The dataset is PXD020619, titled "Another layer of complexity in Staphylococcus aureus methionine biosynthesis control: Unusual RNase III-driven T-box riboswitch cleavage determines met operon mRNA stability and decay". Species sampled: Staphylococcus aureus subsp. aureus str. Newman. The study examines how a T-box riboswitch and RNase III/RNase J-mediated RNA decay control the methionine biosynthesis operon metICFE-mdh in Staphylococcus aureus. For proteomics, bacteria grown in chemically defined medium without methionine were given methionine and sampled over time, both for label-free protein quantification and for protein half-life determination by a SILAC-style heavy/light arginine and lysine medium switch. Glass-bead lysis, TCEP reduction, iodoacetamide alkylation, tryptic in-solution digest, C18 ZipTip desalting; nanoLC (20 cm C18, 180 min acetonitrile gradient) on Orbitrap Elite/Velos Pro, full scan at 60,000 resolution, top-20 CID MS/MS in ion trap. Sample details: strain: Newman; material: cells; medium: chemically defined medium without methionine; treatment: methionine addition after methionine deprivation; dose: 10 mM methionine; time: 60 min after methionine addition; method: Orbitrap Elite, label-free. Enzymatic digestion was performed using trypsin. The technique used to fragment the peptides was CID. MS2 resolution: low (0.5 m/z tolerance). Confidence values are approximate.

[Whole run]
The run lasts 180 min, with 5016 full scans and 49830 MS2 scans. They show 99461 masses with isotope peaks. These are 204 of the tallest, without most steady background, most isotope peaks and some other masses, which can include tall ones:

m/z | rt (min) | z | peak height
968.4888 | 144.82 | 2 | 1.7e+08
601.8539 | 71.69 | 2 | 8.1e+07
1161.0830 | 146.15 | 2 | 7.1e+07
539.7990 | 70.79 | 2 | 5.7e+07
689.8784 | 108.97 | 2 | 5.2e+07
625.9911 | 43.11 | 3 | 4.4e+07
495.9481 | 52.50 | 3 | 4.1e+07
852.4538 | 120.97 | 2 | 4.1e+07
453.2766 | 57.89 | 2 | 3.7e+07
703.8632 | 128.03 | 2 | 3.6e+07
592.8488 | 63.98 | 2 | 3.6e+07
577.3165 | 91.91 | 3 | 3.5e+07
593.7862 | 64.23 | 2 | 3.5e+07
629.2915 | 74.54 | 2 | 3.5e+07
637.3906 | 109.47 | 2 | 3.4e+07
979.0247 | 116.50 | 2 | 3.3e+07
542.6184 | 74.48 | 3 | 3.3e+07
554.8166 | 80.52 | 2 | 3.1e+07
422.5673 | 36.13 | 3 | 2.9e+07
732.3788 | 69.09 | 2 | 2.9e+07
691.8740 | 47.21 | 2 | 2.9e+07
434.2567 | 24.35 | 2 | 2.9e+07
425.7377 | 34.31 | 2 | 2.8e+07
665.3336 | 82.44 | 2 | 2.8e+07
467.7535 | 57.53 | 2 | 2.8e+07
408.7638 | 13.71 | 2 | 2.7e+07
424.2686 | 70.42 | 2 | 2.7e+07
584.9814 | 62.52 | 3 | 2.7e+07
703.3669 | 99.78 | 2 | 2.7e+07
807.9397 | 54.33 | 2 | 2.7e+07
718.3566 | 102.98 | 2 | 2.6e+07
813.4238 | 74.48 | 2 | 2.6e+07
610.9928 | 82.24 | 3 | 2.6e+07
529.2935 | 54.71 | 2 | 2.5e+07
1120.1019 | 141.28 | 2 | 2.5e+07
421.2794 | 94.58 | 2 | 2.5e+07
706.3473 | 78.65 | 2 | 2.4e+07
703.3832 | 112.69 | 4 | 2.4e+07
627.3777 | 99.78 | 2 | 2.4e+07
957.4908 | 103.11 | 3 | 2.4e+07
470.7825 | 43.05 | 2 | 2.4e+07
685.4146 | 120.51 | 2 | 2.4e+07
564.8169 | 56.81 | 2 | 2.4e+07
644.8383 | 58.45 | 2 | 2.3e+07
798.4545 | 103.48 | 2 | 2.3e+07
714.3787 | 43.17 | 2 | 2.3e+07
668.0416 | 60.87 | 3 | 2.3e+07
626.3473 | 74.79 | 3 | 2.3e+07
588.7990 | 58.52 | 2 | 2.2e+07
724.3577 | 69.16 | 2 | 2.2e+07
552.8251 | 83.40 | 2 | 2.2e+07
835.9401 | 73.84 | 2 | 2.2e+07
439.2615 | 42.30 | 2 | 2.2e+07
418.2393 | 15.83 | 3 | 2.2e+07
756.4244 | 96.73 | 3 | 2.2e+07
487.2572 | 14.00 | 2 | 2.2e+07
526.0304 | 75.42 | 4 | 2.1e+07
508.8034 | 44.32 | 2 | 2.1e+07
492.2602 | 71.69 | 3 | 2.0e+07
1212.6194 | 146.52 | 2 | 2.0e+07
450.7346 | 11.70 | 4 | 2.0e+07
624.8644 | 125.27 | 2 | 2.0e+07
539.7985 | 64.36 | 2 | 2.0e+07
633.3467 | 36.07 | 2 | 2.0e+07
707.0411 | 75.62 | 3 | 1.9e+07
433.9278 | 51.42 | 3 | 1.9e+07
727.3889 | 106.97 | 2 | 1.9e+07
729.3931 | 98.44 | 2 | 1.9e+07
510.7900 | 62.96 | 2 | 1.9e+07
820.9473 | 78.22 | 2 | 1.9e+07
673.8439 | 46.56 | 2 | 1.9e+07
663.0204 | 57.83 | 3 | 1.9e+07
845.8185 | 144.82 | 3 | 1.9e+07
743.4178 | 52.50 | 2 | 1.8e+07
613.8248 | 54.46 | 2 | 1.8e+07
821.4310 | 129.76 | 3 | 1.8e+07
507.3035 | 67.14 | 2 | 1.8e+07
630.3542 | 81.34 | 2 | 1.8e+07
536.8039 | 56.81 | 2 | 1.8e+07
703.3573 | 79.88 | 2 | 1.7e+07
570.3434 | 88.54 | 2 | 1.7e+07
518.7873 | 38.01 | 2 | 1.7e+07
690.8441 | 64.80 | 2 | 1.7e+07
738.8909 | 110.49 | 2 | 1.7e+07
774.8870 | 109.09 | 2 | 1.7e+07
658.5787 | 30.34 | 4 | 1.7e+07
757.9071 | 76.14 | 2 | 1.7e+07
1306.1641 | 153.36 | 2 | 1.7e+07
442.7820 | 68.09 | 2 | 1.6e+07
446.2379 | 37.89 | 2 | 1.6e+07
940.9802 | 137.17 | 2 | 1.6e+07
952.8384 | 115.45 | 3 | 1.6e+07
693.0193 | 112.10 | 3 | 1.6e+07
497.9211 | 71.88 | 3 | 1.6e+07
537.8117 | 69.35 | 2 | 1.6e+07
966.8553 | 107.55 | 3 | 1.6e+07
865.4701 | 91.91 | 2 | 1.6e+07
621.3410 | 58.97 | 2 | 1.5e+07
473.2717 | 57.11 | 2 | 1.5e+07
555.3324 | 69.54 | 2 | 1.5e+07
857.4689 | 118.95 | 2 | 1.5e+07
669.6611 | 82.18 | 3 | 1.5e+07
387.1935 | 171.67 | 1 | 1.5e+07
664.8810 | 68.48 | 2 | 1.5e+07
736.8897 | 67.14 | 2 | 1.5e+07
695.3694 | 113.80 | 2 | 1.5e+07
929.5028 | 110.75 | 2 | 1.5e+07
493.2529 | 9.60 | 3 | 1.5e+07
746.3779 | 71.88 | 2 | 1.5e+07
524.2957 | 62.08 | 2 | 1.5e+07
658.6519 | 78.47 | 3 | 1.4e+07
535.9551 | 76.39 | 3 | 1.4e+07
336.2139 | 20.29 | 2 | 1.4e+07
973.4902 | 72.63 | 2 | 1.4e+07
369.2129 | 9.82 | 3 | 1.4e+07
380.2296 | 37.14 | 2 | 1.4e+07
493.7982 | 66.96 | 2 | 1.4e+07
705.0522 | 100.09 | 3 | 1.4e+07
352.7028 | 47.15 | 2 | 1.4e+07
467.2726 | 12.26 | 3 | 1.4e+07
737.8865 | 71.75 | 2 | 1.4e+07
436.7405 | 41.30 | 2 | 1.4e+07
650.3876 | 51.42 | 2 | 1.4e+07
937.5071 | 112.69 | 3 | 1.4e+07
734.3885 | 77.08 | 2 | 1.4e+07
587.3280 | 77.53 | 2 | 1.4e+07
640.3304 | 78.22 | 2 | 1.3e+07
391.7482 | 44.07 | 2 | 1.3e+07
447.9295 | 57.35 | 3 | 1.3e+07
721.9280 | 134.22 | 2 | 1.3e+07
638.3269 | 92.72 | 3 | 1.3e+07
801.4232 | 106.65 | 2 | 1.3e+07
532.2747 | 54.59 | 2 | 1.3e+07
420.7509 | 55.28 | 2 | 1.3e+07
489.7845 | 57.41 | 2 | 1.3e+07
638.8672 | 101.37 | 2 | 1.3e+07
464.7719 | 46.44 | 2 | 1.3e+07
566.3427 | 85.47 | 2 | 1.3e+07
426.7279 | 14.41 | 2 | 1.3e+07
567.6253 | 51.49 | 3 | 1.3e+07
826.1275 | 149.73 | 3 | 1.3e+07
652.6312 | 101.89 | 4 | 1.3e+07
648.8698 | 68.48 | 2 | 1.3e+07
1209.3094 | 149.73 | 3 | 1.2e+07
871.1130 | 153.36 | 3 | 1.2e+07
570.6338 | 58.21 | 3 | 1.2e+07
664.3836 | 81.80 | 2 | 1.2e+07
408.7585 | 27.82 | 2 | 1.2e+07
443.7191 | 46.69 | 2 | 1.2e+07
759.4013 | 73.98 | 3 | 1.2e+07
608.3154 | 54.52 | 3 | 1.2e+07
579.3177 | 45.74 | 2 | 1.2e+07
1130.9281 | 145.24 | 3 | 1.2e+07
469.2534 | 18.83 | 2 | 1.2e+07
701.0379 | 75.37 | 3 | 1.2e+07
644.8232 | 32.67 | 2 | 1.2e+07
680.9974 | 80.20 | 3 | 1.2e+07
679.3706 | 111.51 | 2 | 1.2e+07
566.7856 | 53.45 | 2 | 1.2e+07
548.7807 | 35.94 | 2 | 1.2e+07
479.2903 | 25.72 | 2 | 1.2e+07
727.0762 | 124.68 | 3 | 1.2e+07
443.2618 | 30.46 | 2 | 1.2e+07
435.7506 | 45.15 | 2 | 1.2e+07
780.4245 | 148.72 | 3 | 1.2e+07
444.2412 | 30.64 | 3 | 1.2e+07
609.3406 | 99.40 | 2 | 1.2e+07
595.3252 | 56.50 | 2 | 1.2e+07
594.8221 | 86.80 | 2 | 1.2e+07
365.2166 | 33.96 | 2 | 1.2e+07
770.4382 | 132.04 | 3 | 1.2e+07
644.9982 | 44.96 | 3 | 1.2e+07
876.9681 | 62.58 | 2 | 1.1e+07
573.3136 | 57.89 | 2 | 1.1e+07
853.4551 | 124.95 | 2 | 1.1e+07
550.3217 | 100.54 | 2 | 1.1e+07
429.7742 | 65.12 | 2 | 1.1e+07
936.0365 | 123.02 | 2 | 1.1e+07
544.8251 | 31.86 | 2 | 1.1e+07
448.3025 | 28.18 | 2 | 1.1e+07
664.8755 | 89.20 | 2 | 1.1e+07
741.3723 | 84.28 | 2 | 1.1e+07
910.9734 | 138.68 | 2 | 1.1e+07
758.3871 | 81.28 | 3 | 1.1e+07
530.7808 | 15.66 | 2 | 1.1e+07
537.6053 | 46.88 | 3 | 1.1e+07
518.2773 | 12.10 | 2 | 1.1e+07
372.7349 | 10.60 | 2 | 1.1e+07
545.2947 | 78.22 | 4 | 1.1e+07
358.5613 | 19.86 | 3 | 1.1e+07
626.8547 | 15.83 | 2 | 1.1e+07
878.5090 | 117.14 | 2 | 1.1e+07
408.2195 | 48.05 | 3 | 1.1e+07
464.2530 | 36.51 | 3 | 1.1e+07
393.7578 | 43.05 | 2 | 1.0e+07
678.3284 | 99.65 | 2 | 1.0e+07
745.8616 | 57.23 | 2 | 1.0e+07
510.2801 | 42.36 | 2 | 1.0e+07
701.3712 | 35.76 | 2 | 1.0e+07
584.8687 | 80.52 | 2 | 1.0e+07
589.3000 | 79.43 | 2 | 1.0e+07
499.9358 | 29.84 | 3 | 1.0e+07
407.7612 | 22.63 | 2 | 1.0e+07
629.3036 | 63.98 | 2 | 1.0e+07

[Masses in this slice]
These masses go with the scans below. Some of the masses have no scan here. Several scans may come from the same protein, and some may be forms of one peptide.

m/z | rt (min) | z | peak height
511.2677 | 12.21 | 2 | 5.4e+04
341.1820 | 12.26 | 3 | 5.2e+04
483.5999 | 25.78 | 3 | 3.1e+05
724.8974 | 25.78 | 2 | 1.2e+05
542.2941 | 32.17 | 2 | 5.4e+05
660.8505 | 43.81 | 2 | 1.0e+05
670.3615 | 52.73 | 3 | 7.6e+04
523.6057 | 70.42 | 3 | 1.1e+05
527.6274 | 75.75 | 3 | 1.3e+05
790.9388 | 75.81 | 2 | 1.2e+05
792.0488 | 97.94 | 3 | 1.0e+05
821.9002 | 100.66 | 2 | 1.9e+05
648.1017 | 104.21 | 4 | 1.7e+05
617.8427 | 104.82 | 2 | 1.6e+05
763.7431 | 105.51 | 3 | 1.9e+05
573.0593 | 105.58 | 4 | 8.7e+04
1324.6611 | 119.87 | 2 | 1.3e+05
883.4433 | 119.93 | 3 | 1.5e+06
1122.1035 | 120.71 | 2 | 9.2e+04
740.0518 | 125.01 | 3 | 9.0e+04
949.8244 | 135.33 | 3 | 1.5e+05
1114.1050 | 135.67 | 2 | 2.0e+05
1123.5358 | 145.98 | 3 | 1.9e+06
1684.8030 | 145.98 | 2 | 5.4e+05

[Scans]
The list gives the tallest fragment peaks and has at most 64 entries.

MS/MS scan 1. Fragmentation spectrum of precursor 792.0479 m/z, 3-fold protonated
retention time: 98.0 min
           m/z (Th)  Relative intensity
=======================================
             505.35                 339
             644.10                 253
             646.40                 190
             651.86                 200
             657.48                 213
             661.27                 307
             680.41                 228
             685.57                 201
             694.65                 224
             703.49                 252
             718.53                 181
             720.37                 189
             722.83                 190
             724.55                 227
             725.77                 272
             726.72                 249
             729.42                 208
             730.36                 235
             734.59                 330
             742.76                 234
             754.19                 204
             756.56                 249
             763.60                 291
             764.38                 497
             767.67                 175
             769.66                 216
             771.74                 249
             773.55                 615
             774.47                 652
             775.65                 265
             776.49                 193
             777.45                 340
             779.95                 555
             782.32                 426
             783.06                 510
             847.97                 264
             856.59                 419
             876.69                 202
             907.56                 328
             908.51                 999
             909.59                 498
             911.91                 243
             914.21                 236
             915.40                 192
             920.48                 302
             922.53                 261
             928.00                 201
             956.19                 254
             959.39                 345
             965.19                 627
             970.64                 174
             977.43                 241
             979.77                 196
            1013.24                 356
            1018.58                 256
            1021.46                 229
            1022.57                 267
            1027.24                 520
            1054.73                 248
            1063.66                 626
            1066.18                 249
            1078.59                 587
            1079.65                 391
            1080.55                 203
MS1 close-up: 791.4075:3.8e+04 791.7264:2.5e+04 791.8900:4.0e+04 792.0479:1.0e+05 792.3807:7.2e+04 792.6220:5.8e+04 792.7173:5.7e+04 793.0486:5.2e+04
ID: TFTNAQGEREADFINC(cam)VVFR (prob. 99%)
Source protein: Single-stranded DNA-binding protein (NWMN_0358, A0A0H3K684)
Explained peaks: y5 (680.41), y7 (907.56), y11²⁺ (685.57), y12²⁺ (763.60), y14²⁺ (856.59), y15²⁺ (920.48), y16²⁺ (956.19), y17²⁺ (1013.24), y18²⁺ (1063.66), b7 (720.37), b12²⁺ (661.27), b13²⁺ (734.59), b16²⁺ (928.00), b18²⁺ (1027.24), b17²⁺ or a9 (977.43), y8 or y18-H2O²⁺ (1054.73)

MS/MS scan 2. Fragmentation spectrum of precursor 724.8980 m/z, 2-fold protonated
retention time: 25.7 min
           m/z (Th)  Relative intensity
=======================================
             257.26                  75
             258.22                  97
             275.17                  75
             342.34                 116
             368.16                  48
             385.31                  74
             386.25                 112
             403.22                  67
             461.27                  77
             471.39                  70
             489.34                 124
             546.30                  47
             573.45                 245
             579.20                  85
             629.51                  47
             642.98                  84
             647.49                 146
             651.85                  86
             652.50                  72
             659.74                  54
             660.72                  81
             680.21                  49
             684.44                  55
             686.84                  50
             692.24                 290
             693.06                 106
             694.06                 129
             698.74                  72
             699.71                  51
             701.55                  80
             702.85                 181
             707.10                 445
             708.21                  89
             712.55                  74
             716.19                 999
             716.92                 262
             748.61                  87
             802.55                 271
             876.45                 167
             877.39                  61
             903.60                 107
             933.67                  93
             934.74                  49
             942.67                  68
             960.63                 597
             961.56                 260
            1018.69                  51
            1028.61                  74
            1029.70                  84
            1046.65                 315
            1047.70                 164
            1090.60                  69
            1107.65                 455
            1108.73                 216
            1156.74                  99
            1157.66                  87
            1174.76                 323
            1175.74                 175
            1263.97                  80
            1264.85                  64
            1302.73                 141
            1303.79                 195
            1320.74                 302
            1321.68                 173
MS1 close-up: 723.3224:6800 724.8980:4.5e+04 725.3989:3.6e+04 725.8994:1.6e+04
ID: KGGVFGTTQGLQQK (prob. 99%)
Source protein: Pyruvate dehydrogenase E1 component subunit beta (NWMN_1422, A0A0H3KGN6)
Explained peaks: y2 (275.17), y3 (403.22), y5 (573.45), y6 (701.55), y7 (802.55), y8 (903.60), y9 (960.63), y10 (1107.65), y13 (1320.74), b4 (342.34), b5 (489.34), b6 (546.30), b7 (647.49), b8 (748.61), b9 (876.45), b10 (933.67), b11 (1046.65), b12 (1174.76), b13 (1302.73), y2-H2O (257.26), y2-NH3 (258.22), y3-H2O (385.31), y3-NH3 (386.25), y6-NH3 (684.44), y9-H2O (942.67), y10-NH3 (1090.60), y13-NH3 (1303.79), b5-H2O (471.39), b7-H2O (629.51), b11-H2O (1028.61), b11-NH3 (1029.70), b12-H2O (1156.74), a5 (461.27), a11 (1018.69), prec-H2O²⁺ (716.19), b9 13C (877.39), b10 13C (934.74), y9 13C (961.56), b11 13C (1047.70), y10 13C (1108.73), b12 13C (1175.74), y13 13C (1321.68)

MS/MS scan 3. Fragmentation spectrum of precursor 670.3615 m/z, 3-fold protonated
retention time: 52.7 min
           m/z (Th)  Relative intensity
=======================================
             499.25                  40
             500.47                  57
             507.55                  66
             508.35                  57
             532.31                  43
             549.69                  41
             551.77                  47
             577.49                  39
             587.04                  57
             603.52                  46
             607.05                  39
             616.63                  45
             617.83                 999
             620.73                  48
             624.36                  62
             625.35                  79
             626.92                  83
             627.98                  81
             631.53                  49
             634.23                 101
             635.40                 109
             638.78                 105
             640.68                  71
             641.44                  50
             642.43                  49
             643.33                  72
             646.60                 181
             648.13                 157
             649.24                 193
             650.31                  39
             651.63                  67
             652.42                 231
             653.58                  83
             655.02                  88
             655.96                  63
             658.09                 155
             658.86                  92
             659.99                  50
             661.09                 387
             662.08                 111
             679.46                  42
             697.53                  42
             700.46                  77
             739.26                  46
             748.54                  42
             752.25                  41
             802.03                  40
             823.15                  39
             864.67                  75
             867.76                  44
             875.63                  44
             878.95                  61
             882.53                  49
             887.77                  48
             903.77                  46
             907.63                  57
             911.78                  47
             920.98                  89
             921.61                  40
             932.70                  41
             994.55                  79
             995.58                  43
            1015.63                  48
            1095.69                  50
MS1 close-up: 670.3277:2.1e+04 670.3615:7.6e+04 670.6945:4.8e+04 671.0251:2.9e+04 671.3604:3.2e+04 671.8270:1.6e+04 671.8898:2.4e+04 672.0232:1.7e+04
ID: not identified

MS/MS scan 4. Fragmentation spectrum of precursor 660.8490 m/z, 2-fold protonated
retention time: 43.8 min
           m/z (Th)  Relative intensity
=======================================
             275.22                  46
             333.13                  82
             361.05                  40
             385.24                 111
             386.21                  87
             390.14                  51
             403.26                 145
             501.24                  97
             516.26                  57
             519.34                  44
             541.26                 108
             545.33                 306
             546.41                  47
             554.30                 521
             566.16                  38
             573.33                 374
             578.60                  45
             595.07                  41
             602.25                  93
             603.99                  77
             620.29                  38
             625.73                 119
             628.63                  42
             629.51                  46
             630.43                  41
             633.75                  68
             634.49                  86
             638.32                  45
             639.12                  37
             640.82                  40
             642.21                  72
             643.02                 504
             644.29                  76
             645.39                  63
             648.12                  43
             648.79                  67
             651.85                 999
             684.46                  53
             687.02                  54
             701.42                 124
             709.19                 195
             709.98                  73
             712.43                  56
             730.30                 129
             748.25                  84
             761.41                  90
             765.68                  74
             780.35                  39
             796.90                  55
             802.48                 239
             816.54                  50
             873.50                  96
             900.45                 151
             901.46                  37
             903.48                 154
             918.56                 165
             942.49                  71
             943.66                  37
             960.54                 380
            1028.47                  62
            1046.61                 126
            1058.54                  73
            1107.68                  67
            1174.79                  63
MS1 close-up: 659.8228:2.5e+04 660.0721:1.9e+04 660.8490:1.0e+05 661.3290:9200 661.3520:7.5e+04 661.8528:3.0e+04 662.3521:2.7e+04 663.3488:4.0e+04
Against scan 2, this peptide measures about 128.10 Da lighter. Recurring here: that scan's y2, y3, y5, y6, y7, y8, y9 and y10. Moved by the same mass: that scan's b7 to 519.34 (b6 here), b8 to 620.29 (b7 here), b9 to 748.25 (b8 here), b11 to 918.56 (b10 here), b12 to 1046.61 (b11 here).
ID: GGVFGTTQGLQQK (prob. 99%)
Source protein: Pyruvate dehydrogenase E1 component subunit beta (NWMN_1422, A0A0H3KGN6)
Explained peaks: y2 (275.22), y3 (403.26), y4 (516.26), y5 (573.33), y6 (701.42), y7 (802.48), y8 (903.48), y9 (960.54), y10 (1107.68), y10²⁺ (554.30), y11²⁺ (603.99), b6 (519.34), b7 (620.29), b8 (748.25), b10 (918.56), b11 (1046.61), y3-H2O (385.24), y6-NH3 (684.46), y9-H2O (942.49), y10-H2O²⁺ (545.33), b6-H2O (501.24), b7-H2O (602.25), b8-H2O (730.30), b10-H2O (900.45), b11-H2O (1028.47), a4 (333.13), prec-H2O²⁺ (651.85), y9-H2O 13C (943.66)

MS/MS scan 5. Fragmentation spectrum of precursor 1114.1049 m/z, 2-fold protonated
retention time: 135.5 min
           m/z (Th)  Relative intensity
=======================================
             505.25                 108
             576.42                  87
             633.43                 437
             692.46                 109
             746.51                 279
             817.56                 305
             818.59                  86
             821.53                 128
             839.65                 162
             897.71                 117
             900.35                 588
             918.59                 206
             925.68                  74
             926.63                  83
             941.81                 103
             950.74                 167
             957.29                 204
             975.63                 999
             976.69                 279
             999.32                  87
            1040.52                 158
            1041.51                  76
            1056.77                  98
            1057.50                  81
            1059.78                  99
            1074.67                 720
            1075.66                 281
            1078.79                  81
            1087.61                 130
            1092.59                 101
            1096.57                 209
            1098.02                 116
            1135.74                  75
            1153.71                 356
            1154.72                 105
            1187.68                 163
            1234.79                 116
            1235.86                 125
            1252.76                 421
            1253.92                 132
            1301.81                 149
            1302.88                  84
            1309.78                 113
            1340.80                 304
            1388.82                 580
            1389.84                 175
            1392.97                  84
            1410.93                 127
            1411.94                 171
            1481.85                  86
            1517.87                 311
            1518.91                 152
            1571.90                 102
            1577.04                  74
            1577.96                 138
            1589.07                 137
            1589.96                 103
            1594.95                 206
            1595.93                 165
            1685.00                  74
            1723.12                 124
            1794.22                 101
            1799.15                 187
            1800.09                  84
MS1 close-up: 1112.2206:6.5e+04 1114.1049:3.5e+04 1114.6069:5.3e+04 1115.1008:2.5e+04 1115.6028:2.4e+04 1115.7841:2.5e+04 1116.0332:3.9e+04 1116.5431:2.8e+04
ID: VIDTPLAESNIVGTAIGAAMVGK (prob. 99%)
Source protein: Pyruvate dehydrogenase E1 component subunit beta (NWMN_1422, A0A0H3KGN6)
Explained peaks: y5 (505.25), y6 (576.42), y7 (633.43), y8 (746.51), y9 (817.56), y10 (918.59), y11 (975.63), y12 (1074.67), y13 (1187.68), y14 (1301.81), y15 (1388.82), y16 (1517.87), y19 (1799.15), y19²⁺ (900.35), y20²⁺ (950.74), b8 (839.65), b9 (926.63), b10 (1040.52), b11 (1153.71), b12 (1252.76), b13 (1309.78), b14 (1410.93), b15 (1481.85), b16 (1594.95), b18 (1723.12), y17-NH3 (1571.90), y18-NH3 (1685.00), b7-H2O (692.46), b8-H2O (821.53), b11-H2O (1135.74), b12-H2O (1234.79), b16-H2O (1577.04), b16-NH3 (1577.96), y9 13C (818.59), y11 13C (976.69), b10 13C (1041.51), y12 13C (1075.66), b11 13C (1154.72), b12 13C (1253.92), y14 13C (1302.88), y15 13C (1389.84), y16 13C (1518.91), b16 13C (1595.93), y19 13C (1800.09)

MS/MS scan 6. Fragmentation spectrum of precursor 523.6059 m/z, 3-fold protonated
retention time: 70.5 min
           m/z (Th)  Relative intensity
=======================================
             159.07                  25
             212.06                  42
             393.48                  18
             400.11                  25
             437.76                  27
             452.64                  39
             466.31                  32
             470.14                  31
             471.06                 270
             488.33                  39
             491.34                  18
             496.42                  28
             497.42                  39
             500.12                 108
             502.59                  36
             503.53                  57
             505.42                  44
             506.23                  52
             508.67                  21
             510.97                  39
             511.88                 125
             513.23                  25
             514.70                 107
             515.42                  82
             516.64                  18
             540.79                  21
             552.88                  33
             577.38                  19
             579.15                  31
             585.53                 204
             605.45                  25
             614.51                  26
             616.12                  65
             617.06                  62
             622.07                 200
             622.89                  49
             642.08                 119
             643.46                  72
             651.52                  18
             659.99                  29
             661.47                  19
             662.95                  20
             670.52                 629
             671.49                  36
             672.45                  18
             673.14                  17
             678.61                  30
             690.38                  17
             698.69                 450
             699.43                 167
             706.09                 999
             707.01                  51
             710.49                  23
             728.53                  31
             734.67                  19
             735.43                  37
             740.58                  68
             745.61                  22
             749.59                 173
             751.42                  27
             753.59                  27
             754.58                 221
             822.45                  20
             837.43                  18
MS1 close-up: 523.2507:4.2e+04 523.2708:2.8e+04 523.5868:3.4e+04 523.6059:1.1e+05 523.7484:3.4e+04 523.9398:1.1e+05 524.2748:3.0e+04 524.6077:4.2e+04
ID: ASAGLDNVITLSDHR (prob. 99%)
Source protein: Thiol peroxidase (tpx, A0A0H3K8R4)
Explained peaks: y10²⁺ (585.53), y11²⁺ (642.08), y12²⁺ (670.52), y13²⁺ (706.09), y14²⁺ (749.59), y14³⁺ (500.12), b2 (159.07), b5 (400.11), b6 (515.42), b3-H2O (212.06), y8²⁺ or y13³⁺ (471.06)

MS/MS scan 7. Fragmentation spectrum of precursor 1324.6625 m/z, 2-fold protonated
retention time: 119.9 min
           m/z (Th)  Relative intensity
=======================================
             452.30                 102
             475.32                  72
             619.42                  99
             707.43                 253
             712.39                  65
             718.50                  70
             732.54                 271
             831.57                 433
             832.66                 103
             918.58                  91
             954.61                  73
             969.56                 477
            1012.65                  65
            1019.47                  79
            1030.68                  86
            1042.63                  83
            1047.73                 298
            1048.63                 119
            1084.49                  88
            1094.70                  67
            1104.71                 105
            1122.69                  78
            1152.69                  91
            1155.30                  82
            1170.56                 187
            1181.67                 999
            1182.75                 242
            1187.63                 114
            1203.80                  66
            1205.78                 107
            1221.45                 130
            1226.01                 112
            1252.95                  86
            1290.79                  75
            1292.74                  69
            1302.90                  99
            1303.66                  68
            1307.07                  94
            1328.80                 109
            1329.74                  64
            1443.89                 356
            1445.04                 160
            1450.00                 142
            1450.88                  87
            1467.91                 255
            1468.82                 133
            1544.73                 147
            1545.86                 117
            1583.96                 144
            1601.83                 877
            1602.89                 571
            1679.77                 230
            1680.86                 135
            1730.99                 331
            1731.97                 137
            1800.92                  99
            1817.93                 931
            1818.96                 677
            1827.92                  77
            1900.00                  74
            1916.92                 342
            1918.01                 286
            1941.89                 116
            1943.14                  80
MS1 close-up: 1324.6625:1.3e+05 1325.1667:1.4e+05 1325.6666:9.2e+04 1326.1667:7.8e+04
ID: VVYKEIVSEGTDFPDFDAALAAYK (prob. 99%)
Source protein: Thiol peroxidase (tpx, A0A0H3K8R4)
Explained peaks: y4 (452.30), y7 (707.43), y9 (969.56), y10 (1084.49), y11 (1181.67), y12 (1328.80), y13 (1443.89), y14 (1544.73), y15 (1601.83), y16 (1730.99), y17 (1817.93), y18 (1916.92), y22²⁺ (1226.01), b5 (619.42), b6 (732.54), b7 (831.57), b8 (918.58), b9 (1047.73), b10 (1104.71), b11 (1205.78), b13 (1467.91), b15 (1679.77), b17 (1941.89), b19²⁺ (1042.63), y17-NH3 (1800.92), y18-NH3 (1900.00), b9-NH3 (1030.68), b11-H2O (1187.63), a9 (1019.47), a12 (1292.74), b7 13C (832.66), b9 13C (1048.63), y11 13C (1182.75), y12 13C (1329.74), y13 13C (1445.04), b13 13C (1468.82), y14 13C (1545.86), y15 13C (1602.89), b15 13C (1680.86), y16 13C (1731.97), y17 13C (1818.96), y18 13C (1918.01)

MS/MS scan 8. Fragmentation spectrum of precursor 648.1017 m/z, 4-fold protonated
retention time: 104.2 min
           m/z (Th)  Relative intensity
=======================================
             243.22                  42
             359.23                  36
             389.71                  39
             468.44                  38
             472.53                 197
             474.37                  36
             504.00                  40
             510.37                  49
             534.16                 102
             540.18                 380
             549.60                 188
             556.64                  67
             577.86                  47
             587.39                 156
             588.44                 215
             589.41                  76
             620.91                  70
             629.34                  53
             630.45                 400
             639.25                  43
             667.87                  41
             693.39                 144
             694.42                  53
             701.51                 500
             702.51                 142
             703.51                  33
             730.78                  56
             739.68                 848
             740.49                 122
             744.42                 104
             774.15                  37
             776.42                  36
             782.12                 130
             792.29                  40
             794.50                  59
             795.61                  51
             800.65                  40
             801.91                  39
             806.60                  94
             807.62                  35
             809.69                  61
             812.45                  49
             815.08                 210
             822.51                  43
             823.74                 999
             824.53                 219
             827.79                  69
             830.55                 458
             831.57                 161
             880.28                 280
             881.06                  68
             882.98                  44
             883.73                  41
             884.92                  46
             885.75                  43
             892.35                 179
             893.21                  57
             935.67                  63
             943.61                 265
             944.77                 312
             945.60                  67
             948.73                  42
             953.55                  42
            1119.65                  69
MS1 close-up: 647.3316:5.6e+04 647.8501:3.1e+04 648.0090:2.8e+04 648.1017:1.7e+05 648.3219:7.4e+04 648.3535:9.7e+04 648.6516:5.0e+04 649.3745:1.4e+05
ID: no confident match

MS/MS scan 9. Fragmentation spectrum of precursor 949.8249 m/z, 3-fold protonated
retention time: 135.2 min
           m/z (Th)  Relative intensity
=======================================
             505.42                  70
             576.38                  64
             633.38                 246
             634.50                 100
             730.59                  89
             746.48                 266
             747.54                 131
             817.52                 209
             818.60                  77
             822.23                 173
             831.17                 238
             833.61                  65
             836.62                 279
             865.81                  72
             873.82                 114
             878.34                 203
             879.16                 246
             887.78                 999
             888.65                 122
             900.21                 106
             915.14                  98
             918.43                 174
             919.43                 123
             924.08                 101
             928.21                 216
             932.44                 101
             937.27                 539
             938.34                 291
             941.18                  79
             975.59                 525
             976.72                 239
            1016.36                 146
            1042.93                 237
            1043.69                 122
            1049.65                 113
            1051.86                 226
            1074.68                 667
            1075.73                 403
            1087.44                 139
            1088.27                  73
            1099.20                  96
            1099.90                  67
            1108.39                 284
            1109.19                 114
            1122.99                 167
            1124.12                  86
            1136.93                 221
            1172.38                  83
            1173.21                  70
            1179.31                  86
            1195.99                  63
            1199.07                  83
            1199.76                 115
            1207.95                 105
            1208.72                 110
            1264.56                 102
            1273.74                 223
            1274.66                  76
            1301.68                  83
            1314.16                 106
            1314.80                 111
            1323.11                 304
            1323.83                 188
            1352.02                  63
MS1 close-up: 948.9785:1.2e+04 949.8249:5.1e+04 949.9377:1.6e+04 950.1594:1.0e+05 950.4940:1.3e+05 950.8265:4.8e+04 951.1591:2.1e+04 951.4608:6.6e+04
Against scan 5, the neutral mass is about 620.26 Da heavier. Recurring here: that scan's y7, y8, y9, y10, y11, y12, y14 and y19²⁺.
ID: YGEDRVIDTPLAESNIVGTAIGAAMVGK (prob. 99%)
Source protein: Pyruvate dehydrogenase E1 component subunit beta (NWMN_1422, A0A0H3KGN6)
Explained peaks: y5 (505.42), y6 (576.38), y7 (633.38), y8 (746.48), y9 (817.52), y10 (918.43), y11 (975.59), y12 (1074.68), y14 (1301.68), y19²⁺ (900.21), b9 (1049.65), b13²⁺ (730.59), b15²⁺ (831.17), b16²⁺ (887.78), b17²⁺ (937.27), b19²⁺ (1016.36), b20²⁺ (1051.86), b21²⁺ (1108.39), b22²⁺ (1136.93), b23²⁺ (1172.38), b24²⁺ (1207.95), b26²⁺ (1323.11), b17-H2O²⁺ (928.21), b21-H2O²⁺ (1099.20), y7 13C (634.50), y8 13C (747.54), y9 13C (818.60), y10 13C (919.43), y11 13C (976.72), y12 13C (1075.73)

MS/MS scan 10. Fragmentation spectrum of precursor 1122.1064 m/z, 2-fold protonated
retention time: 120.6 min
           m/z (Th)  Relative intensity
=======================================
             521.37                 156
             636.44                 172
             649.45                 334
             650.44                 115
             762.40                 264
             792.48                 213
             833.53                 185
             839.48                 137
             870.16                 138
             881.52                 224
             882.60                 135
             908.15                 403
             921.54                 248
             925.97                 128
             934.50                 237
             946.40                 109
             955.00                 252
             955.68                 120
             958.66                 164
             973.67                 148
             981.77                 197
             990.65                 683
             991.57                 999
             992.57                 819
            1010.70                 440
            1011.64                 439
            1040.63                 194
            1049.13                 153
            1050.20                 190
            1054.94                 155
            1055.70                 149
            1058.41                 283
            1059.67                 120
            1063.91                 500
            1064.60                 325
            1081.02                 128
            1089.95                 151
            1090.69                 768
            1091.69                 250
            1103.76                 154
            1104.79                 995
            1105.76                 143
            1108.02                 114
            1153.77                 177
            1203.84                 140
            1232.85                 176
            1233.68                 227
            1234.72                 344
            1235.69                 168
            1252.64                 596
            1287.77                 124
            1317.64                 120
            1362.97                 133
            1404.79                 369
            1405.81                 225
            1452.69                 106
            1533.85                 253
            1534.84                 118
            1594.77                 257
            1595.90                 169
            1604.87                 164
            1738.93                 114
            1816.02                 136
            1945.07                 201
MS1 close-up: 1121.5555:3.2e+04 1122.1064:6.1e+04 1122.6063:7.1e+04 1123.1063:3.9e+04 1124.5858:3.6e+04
Compared with scan 5, this peptide measures about 16.00 Da heavier. The peaks in common include scan 5's b8, b10, b11, b12 and b16. Moved by the same mass: scan 5's y5 to 521.37, y7 to 649.45, y8 to 762.40, y9 to 833.53, y10 to 934.50.
ID: VIDTPLAESNIVGTAIGAAM(ox)VGK (prob. 99%)
Source protein: Pyruvate dehydrogenase E1 component subunit beta (NWMN_1422, A0A0H3KGN6)
Explained peaks: y5 (521.37), y7 (649.45), y8 (762.40), y9 (833.53), y10 (934.50), y11 (991.57), y12 (1090.69), y13 (1203.84), y14 (1317.64), y15 (1404.79), y16 (1533.85), y17 (1604.87), y19²⁺ (908.15), y20²⁺ (958.66), b8 (839.48), b10 (1040.63), b11 (1153.77), b12 (1252.64), b16 (1594.77), b12-H2O (1234.72), y7 13C (650.44), y12 13C (1091.69), y15 13C (1405.81), y16 13C (1534.84), b16 13C (1595.90)

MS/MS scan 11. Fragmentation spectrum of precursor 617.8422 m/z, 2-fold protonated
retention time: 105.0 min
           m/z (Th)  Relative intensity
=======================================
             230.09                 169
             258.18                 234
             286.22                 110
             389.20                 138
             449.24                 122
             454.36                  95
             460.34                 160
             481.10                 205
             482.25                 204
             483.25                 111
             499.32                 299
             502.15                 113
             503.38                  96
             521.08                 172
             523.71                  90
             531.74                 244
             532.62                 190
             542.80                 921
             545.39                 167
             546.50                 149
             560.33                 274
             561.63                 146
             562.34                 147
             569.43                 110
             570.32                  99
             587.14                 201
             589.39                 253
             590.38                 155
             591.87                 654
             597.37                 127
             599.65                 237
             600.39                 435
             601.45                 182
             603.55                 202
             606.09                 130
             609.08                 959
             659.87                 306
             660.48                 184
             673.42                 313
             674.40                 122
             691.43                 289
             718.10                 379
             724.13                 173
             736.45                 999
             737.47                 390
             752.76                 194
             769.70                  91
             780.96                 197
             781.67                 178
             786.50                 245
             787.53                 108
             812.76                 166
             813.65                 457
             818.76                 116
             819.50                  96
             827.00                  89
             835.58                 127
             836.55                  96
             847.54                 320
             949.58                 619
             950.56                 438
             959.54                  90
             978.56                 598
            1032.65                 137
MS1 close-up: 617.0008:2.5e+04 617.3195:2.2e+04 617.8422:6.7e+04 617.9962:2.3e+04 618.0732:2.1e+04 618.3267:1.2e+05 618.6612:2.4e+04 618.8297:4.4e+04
ID: ATLNVFEALTR (prob. 99%)
Source protein: Competence transcription factor ComK homolog (comK, A0A0H3KBZ6)
Explained peaks: y3 (389.20), y4 (460.34), y5 (589.39), y6 (736.45), y7 (835.58), y8 (949.58), b3 (286.22), b5 (499.32), b9 (959.54), a3 or y2-H2O (258.18), prec-H2O²⁺ (609.08), y6 13C (737.47), y8 13C (950.56)

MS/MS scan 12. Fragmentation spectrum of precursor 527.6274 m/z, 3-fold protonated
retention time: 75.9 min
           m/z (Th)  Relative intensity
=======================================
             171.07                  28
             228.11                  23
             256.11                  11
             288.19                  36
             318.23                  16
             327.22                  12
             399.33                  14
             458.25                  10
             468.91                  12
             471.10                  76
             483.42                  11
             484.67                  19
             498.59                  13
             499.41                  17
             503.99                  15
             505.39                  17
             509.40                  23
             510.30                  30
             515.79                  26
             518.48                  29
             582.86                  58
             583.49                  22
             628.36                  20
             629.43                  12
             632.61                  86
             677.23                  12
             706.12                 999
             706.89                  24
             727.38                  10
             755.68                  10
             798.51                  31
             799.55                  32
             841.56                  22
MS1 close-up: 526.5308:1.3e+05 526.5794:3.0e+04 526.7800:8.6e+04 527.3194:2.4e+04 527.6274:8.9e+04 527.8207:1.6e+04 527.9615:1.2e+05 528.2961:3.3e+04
ID: AVFVLDADNKVVYK (prob. 90%)
Source protein: Thiol peroxidase (tpx, A0A0H3K8R4)
Explained peaks: y10²⁺ (582.86), y11²⁺ (632.61), y12²⁺ (706.12), y12³⁺ (471.10), b2 (171.07)

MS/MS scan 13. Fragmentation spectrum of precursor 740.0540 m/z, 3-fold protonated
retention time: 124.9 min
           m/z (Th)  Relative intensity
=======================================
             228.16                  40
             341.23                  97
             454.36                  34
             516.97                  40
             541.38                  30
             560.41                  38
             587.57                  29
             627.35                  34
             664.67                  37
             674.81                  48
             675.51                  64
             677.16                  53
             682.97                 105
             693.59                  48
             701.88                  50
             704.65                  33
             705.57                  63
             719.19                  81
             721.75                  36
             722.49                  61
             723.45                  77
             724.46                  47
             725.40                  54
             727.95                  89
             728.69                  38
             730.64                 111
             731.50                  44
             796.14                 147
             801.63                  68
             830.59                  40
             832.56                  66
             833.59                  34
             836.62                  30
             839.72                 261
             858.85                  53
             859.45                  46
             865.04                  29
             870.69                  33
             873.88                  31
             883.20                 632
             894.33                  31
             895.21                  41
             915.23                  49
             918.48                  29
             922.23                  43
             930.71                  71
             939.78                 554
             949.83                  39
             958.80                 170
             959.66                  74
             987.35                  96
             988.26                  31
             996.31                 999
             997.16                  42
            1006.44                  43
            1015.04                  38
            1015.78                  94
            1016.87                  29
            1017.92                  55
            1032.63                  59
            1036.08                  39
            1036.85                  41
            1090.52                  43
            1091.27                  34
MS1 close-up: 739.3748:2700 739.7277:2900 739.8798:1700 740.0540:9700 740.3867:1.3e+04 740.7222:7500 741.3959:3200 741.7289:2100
ID: (cam)-GLLLSSIESNDPVLYFEHK (prob. 70%) or something unlisted (prob. 30%)
Source protein: Pyruvate dehydrogenase E1 component subunit beta (NWMN_1422, A0A0H3KGN6), if the peptide is right
Explained peaks: y4 (560.41), y6 (836.62), y8 (1032.63), y13²⁺ (796.14), y14²⁺ (839.72), y15²⁺ (883.20), y16²⁺ (939.78), y17²⁺ (996.31), b2 (228.16), b3 (341.23), b4 (454.36), b5 (541.38), b8 (870.69), y12-H2O²⁺ (730.64), y17-H2O²⁺ (987.35), b13-H2O²⁺ (682.97)

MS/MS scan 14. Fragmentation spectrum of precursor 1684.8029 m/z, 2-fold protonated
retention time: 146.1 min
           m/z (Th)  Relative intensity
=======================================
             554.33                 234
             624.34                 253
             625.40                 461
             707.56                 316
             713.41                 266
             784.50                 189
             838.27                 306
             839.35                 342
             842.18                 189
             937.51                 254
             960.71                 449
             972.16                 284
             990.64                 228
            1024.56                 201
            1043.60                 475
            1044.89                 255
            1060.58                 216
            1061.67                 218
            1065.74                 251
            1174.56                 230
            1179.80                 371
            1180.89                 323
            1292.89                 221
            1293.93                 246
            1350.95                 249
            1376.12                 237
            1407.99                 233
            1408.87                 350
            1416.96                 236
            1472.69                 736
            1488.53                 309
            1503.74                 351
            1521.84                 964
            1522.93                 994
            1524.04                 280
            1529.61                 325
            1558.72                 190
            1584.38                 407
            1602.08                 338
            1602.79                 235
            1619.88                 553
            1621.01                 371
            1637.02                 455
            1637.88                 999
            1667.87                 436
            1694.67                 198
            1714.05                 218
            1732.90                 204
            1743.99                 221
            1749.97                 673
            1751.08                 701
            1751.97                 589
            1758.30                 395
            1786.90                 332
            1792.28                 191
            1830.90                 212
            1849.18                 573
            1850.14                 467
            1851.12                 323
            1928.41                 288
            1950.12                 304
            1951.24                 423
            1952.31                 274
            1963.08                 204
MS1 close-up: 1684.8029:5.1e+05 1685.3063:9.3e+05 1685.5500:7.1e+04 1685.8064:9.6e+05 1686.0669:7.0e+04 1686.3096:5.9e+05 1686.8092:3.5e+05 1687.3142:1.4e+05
ID: GQQINEGDFAPDFTVLDNDLNQVTLADYAGK (prob. 90%)
Source protein: Thiol peroxidase (tpx, A0A0H3K8R4)
Explained peaks: y6 (624.34), y9 (937.51), y10 (1065.74), y11 (1179.80), y12 (1292.89), y13 (1407.99), y14 (1521.84), y15 (1637.02), y16 (1749.97), y17 (1849.18), y18 (1950.12), b10 (1060.58), b15 (1619.88), b16 (1732.90), b10-NH3 (1043.60), b14-NH3 (1503.74), b15-NH3 (1602.79), b17-NH3 (1830.90), y11 13C (1180.89), y14 13C (1522.93), b15 13C (1621.01), y16 13C (1751.08), y17 13C (1850.14), y18 13C (1951.24)

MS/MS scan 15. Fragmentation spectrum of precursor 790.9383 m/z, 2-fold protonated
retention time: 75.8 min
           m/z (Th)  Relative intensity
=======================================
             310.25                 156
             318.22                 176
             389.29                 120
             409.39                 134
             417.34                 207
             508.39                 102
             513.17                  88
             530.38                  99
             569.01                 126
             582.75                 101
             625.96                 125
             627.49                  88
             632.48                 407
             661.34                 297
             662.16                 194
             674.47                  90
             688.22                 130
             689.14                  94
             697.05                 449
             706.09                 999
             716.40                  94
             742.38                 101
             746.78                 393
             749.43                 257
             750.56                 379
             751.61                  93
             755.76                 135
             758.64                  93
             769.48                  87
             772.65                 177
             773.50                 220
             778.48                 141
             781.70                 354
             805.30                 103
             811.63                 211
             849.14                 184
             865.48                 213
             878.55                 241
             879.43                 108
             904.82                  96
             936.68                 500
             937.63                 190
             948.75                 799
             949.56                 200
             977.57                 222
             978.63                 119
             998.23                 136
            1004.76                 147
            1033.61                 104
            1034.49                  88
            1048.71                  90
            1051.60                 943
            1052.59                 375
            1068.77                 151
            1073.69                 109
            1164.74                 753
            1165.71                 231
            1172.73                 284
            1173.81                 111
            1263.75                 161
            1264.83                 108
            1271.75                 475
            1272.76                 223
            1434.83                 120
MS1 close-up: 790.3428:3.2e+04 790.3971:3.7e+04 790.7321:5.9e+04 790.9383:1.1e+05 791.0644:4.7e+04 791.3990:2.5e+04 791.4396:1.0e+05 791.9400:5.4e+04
ID: AVFVLDADNKVVYK (prob. 99%)
Source protein: Thiol peroxidase (tpx, A0A0H3K8R4)
Explained peaks: y2 (310.25), y3 (409.39), y4 (508.39), y6 (750.56), y7 (865.48), y8 (936.68), y9 (1051.60), y10 (1164.74), y11 (1263.75), y11²⁺ (632.48), y12²⁺ (706.09), y13²⁺ (755.76), b3 (318.22), b4 (417.34), b5 (530.38), b7 (716.40), b10 (1073.69), b11 (1172.73), b12 (1271.75), b13 (1434.83), y9-H2O (1033.61), y12-H2O²⁺ (697.05), b6-H2O (627.49), a4 (389.29), prec-H2O²⁺ (781.70), y6 13C (751.61), y8 13C (937.63), y9 13C (1052.59), y10 13C (1165.71), b11 13C (1173.81), y11 13C (1264.83), b12 13C (1272.76)

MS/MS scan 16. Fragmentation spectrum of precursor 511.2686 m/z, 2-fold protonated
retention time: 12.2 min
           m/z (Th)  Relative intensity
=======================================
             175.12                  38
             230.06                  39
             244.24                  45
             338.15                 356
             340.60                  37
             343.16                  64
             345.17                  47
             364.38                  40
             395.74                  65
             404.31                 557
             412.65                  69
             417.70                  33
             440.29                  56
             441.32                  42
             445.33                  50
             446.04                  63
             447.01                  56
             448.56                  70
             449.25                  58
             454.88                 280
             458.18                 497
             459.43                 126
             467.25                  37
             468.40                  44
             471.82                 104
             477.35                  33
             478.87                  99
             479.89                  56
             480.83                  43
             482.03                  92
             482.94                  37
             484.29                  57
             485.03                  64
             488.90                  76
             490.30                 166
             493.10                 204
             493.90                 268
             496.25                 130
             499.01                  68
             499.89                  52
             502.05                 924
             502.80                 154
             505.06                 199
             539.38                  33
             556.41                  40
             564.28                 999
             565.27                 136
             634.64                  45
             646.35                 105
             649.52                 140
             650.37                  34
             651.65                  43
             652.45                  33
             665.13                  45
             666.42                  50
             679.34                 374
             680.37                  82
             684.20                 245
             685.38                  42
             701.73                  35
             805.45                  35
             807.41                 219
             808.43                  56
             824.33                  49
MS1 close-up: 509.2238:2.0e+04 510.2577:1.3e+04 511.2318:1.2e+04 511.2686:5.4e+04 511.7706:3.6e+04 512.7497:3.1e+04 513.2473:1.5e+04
ID: LTKDPEYR (prob. 99%)
Source protein: Single-stranded DNA-binding protein (NWMN_0358, A0A0H3K684)
Explained peaks: y1 (175.12), y2 (338.15), y3 (467.25), y4 (564.28), y5 (679.34), y6 (807.41), y6²⁺ (404.31), y7²⁺ (454.88), b3 (343.16), b4 (458.18), b6 (684.20), y3-H2O (449.25), b4-H2O (440.29), b6-H2O (666.42), prec-H2O²⁺ (502.05), y4 13C (565.27), y5 13C (680.37), b6 13C (685.38), y6 13C (808.43)

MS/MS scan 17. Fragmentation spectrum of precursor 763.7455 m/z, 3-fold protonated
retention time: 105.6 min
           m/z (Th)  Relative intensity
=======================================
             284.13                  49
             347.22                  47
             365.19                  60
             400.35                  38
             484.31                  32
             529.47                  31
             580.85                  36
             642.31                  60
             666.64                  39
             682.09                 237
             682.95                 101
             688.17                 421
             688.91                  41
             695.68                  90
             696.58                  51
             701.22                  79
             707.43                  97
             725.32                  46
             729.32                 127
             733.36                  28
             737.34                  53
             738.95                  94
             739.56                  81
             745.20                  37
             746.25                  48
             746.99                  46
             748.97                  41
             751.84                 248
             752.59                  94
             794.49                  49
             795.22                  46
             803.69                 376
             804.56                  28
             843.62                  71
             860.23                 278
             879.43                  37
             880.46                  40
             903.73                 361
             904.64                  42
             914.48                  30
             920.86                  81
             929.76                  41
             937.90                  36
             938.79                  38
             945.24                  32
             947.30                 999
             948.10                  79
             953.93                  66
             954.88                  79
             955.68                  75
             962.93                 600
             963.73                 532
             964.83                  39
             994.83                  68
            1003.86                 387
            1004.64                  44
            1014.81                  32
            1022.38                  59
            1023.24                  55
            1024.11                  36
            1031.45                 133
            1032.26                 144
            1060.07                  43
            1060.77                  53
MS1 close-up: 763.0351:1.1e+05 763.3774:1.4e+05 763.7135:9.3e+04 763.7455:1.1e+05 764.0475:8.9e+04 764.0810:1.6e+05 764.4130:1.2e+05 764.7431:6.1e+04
ID: GLLLSSIESNDPVLYFEHKK (prob. 99%)
Source protein: Pyruvate dehydrogenase E1 component subunit beta (NWMN_1422, A0A0H3KGN6)
Explained peaks: y5 (688.17), y11²⁺ (695.68), y12²⁺ (738.95), y13²⁺ (803.69), y14²⁺ (860.23), y15²⁺ (903.73), y16²⁺ (947.30), y17²⁺ (1003.86), y18²⁺ (1060.07), y18³⁺ (707.43), b3 (284.13), b5 (484.31)

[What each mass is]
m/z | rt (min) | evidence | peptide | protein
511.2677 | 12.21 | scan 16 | LTKDPEYR | Single-stranded DNA-binding protein (A0A0H3K684)
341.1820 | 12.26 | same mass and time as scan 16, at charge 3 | LTKDPEYR | Single-stranded DNA-binding protein (A0A0H3K684)
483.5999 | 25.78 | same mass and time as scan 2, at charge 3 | KGGVFGTTQGLQQK | Pyruvate dehydrogenase E1 component subunit beta (A0A0H3KGN6)
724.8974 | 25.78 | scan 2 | KGGVFGTTQGLQQK | Pyruvate dehydrogenase E1 component subunit beta (A0A0H3KGN6)
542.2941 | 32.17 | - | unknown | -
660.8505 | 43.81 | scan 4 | GGVFGTTQGLQQK | Pyruvate dehydrogenase E1 component subunit beta (A0A0H3KGN6)
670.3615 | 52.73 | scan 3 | unknown | -
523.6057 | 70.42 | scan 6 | ASAGLDNVITLSDHR | tpx
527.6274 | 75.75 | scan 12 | AVFVLDADNKVVYK | tpx
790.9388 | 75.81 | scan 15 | AVFVLDADNKVVYK | tpx
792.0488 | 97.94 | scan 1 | TFTNAQGEREADFINC(cam)VVFR | Single-stranded DNA-binding protein (A0A0H3K684)
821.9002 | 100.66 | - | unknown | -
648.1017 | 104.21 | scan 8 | unknown | -
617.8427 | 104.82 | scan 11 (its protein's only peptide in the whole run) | ATLNVFEALTR | comK (rests on one peptide)
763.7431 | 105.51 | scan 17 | GLLLSSIESNDPVLYFEHKK | Pyruvate dehydrogenase E1 component subunit beta (A0A0H3KGN6)
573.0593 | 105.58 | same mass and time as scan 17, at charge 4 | GLLLSSIESNDPVLYFEHKK | Pyruvate dehydrogenase E1 component subunit beta (A0A0H3KGN6)
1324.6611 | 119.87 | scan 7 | VVYKEIVSEGTDFPDFDAALAAYK | tpx
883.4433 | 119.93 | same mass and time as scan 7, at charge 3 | VVYKEIVSEGTDFPDFDAALAAYK | tpx
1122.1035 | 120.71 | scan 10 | VIDTPLAESNIVGTAIGAAM(ox)VGK | Pyruvate dehydrogenase E1 component subunit beta (A0A0H3KGN6)
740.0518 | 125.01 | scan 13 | (cam)-GLLLSSIESNDPVLYFEHK (uncertain) | Pyruvate dehydrogenase E1 component subunit beta (A0A0H3KGN6), if the peptide is right
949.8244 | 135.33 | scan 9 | YGEDRVIDTPLAESNIVGTAIGAAMVGK | Pyruvate dehydrogenase E1 component subunit beta (A0A0H3KGN6)
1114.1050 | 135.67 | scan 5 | VIDTPLAESNIVGTAIGAAMVGK | Pyruvate dehydrogenase E1 component subunit beta (A0A0H3KGN6)
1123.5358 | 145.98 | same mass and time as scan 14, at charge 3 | GQQINEGDFAPDFTVLDNDLNQVTLADYAGK | tpx
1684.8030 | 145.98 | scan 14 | GQQINEGDFAPDFTVLDNDLNQVTLADYAGK | tpx

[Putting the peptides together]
- Scans 1 and 16: 2 peptides of Single-stranded DNA-binding protein (NWMN_0358, A0A0H3K684). These scans cover residues 11-18 and 36-55 of its 167 residues.
- Scans 2, 4, 5, 9, 10 and 17: 5 peptides of Pyruvate dehydrogenase E1 component subunit beta (NWMN_1422, A0A0H3KGN6). These scans cover residues 34-75 and 156-175 of its 327 residues. Scan 13 may belong here too.
- Scans 6, 7, 12, 14 and 15: 4 peptides of Thiol peroxidase (tpx, A0A0H3K8R4). These scans cover residues 15-45, 94-108 and 129-162 of its 164 residues.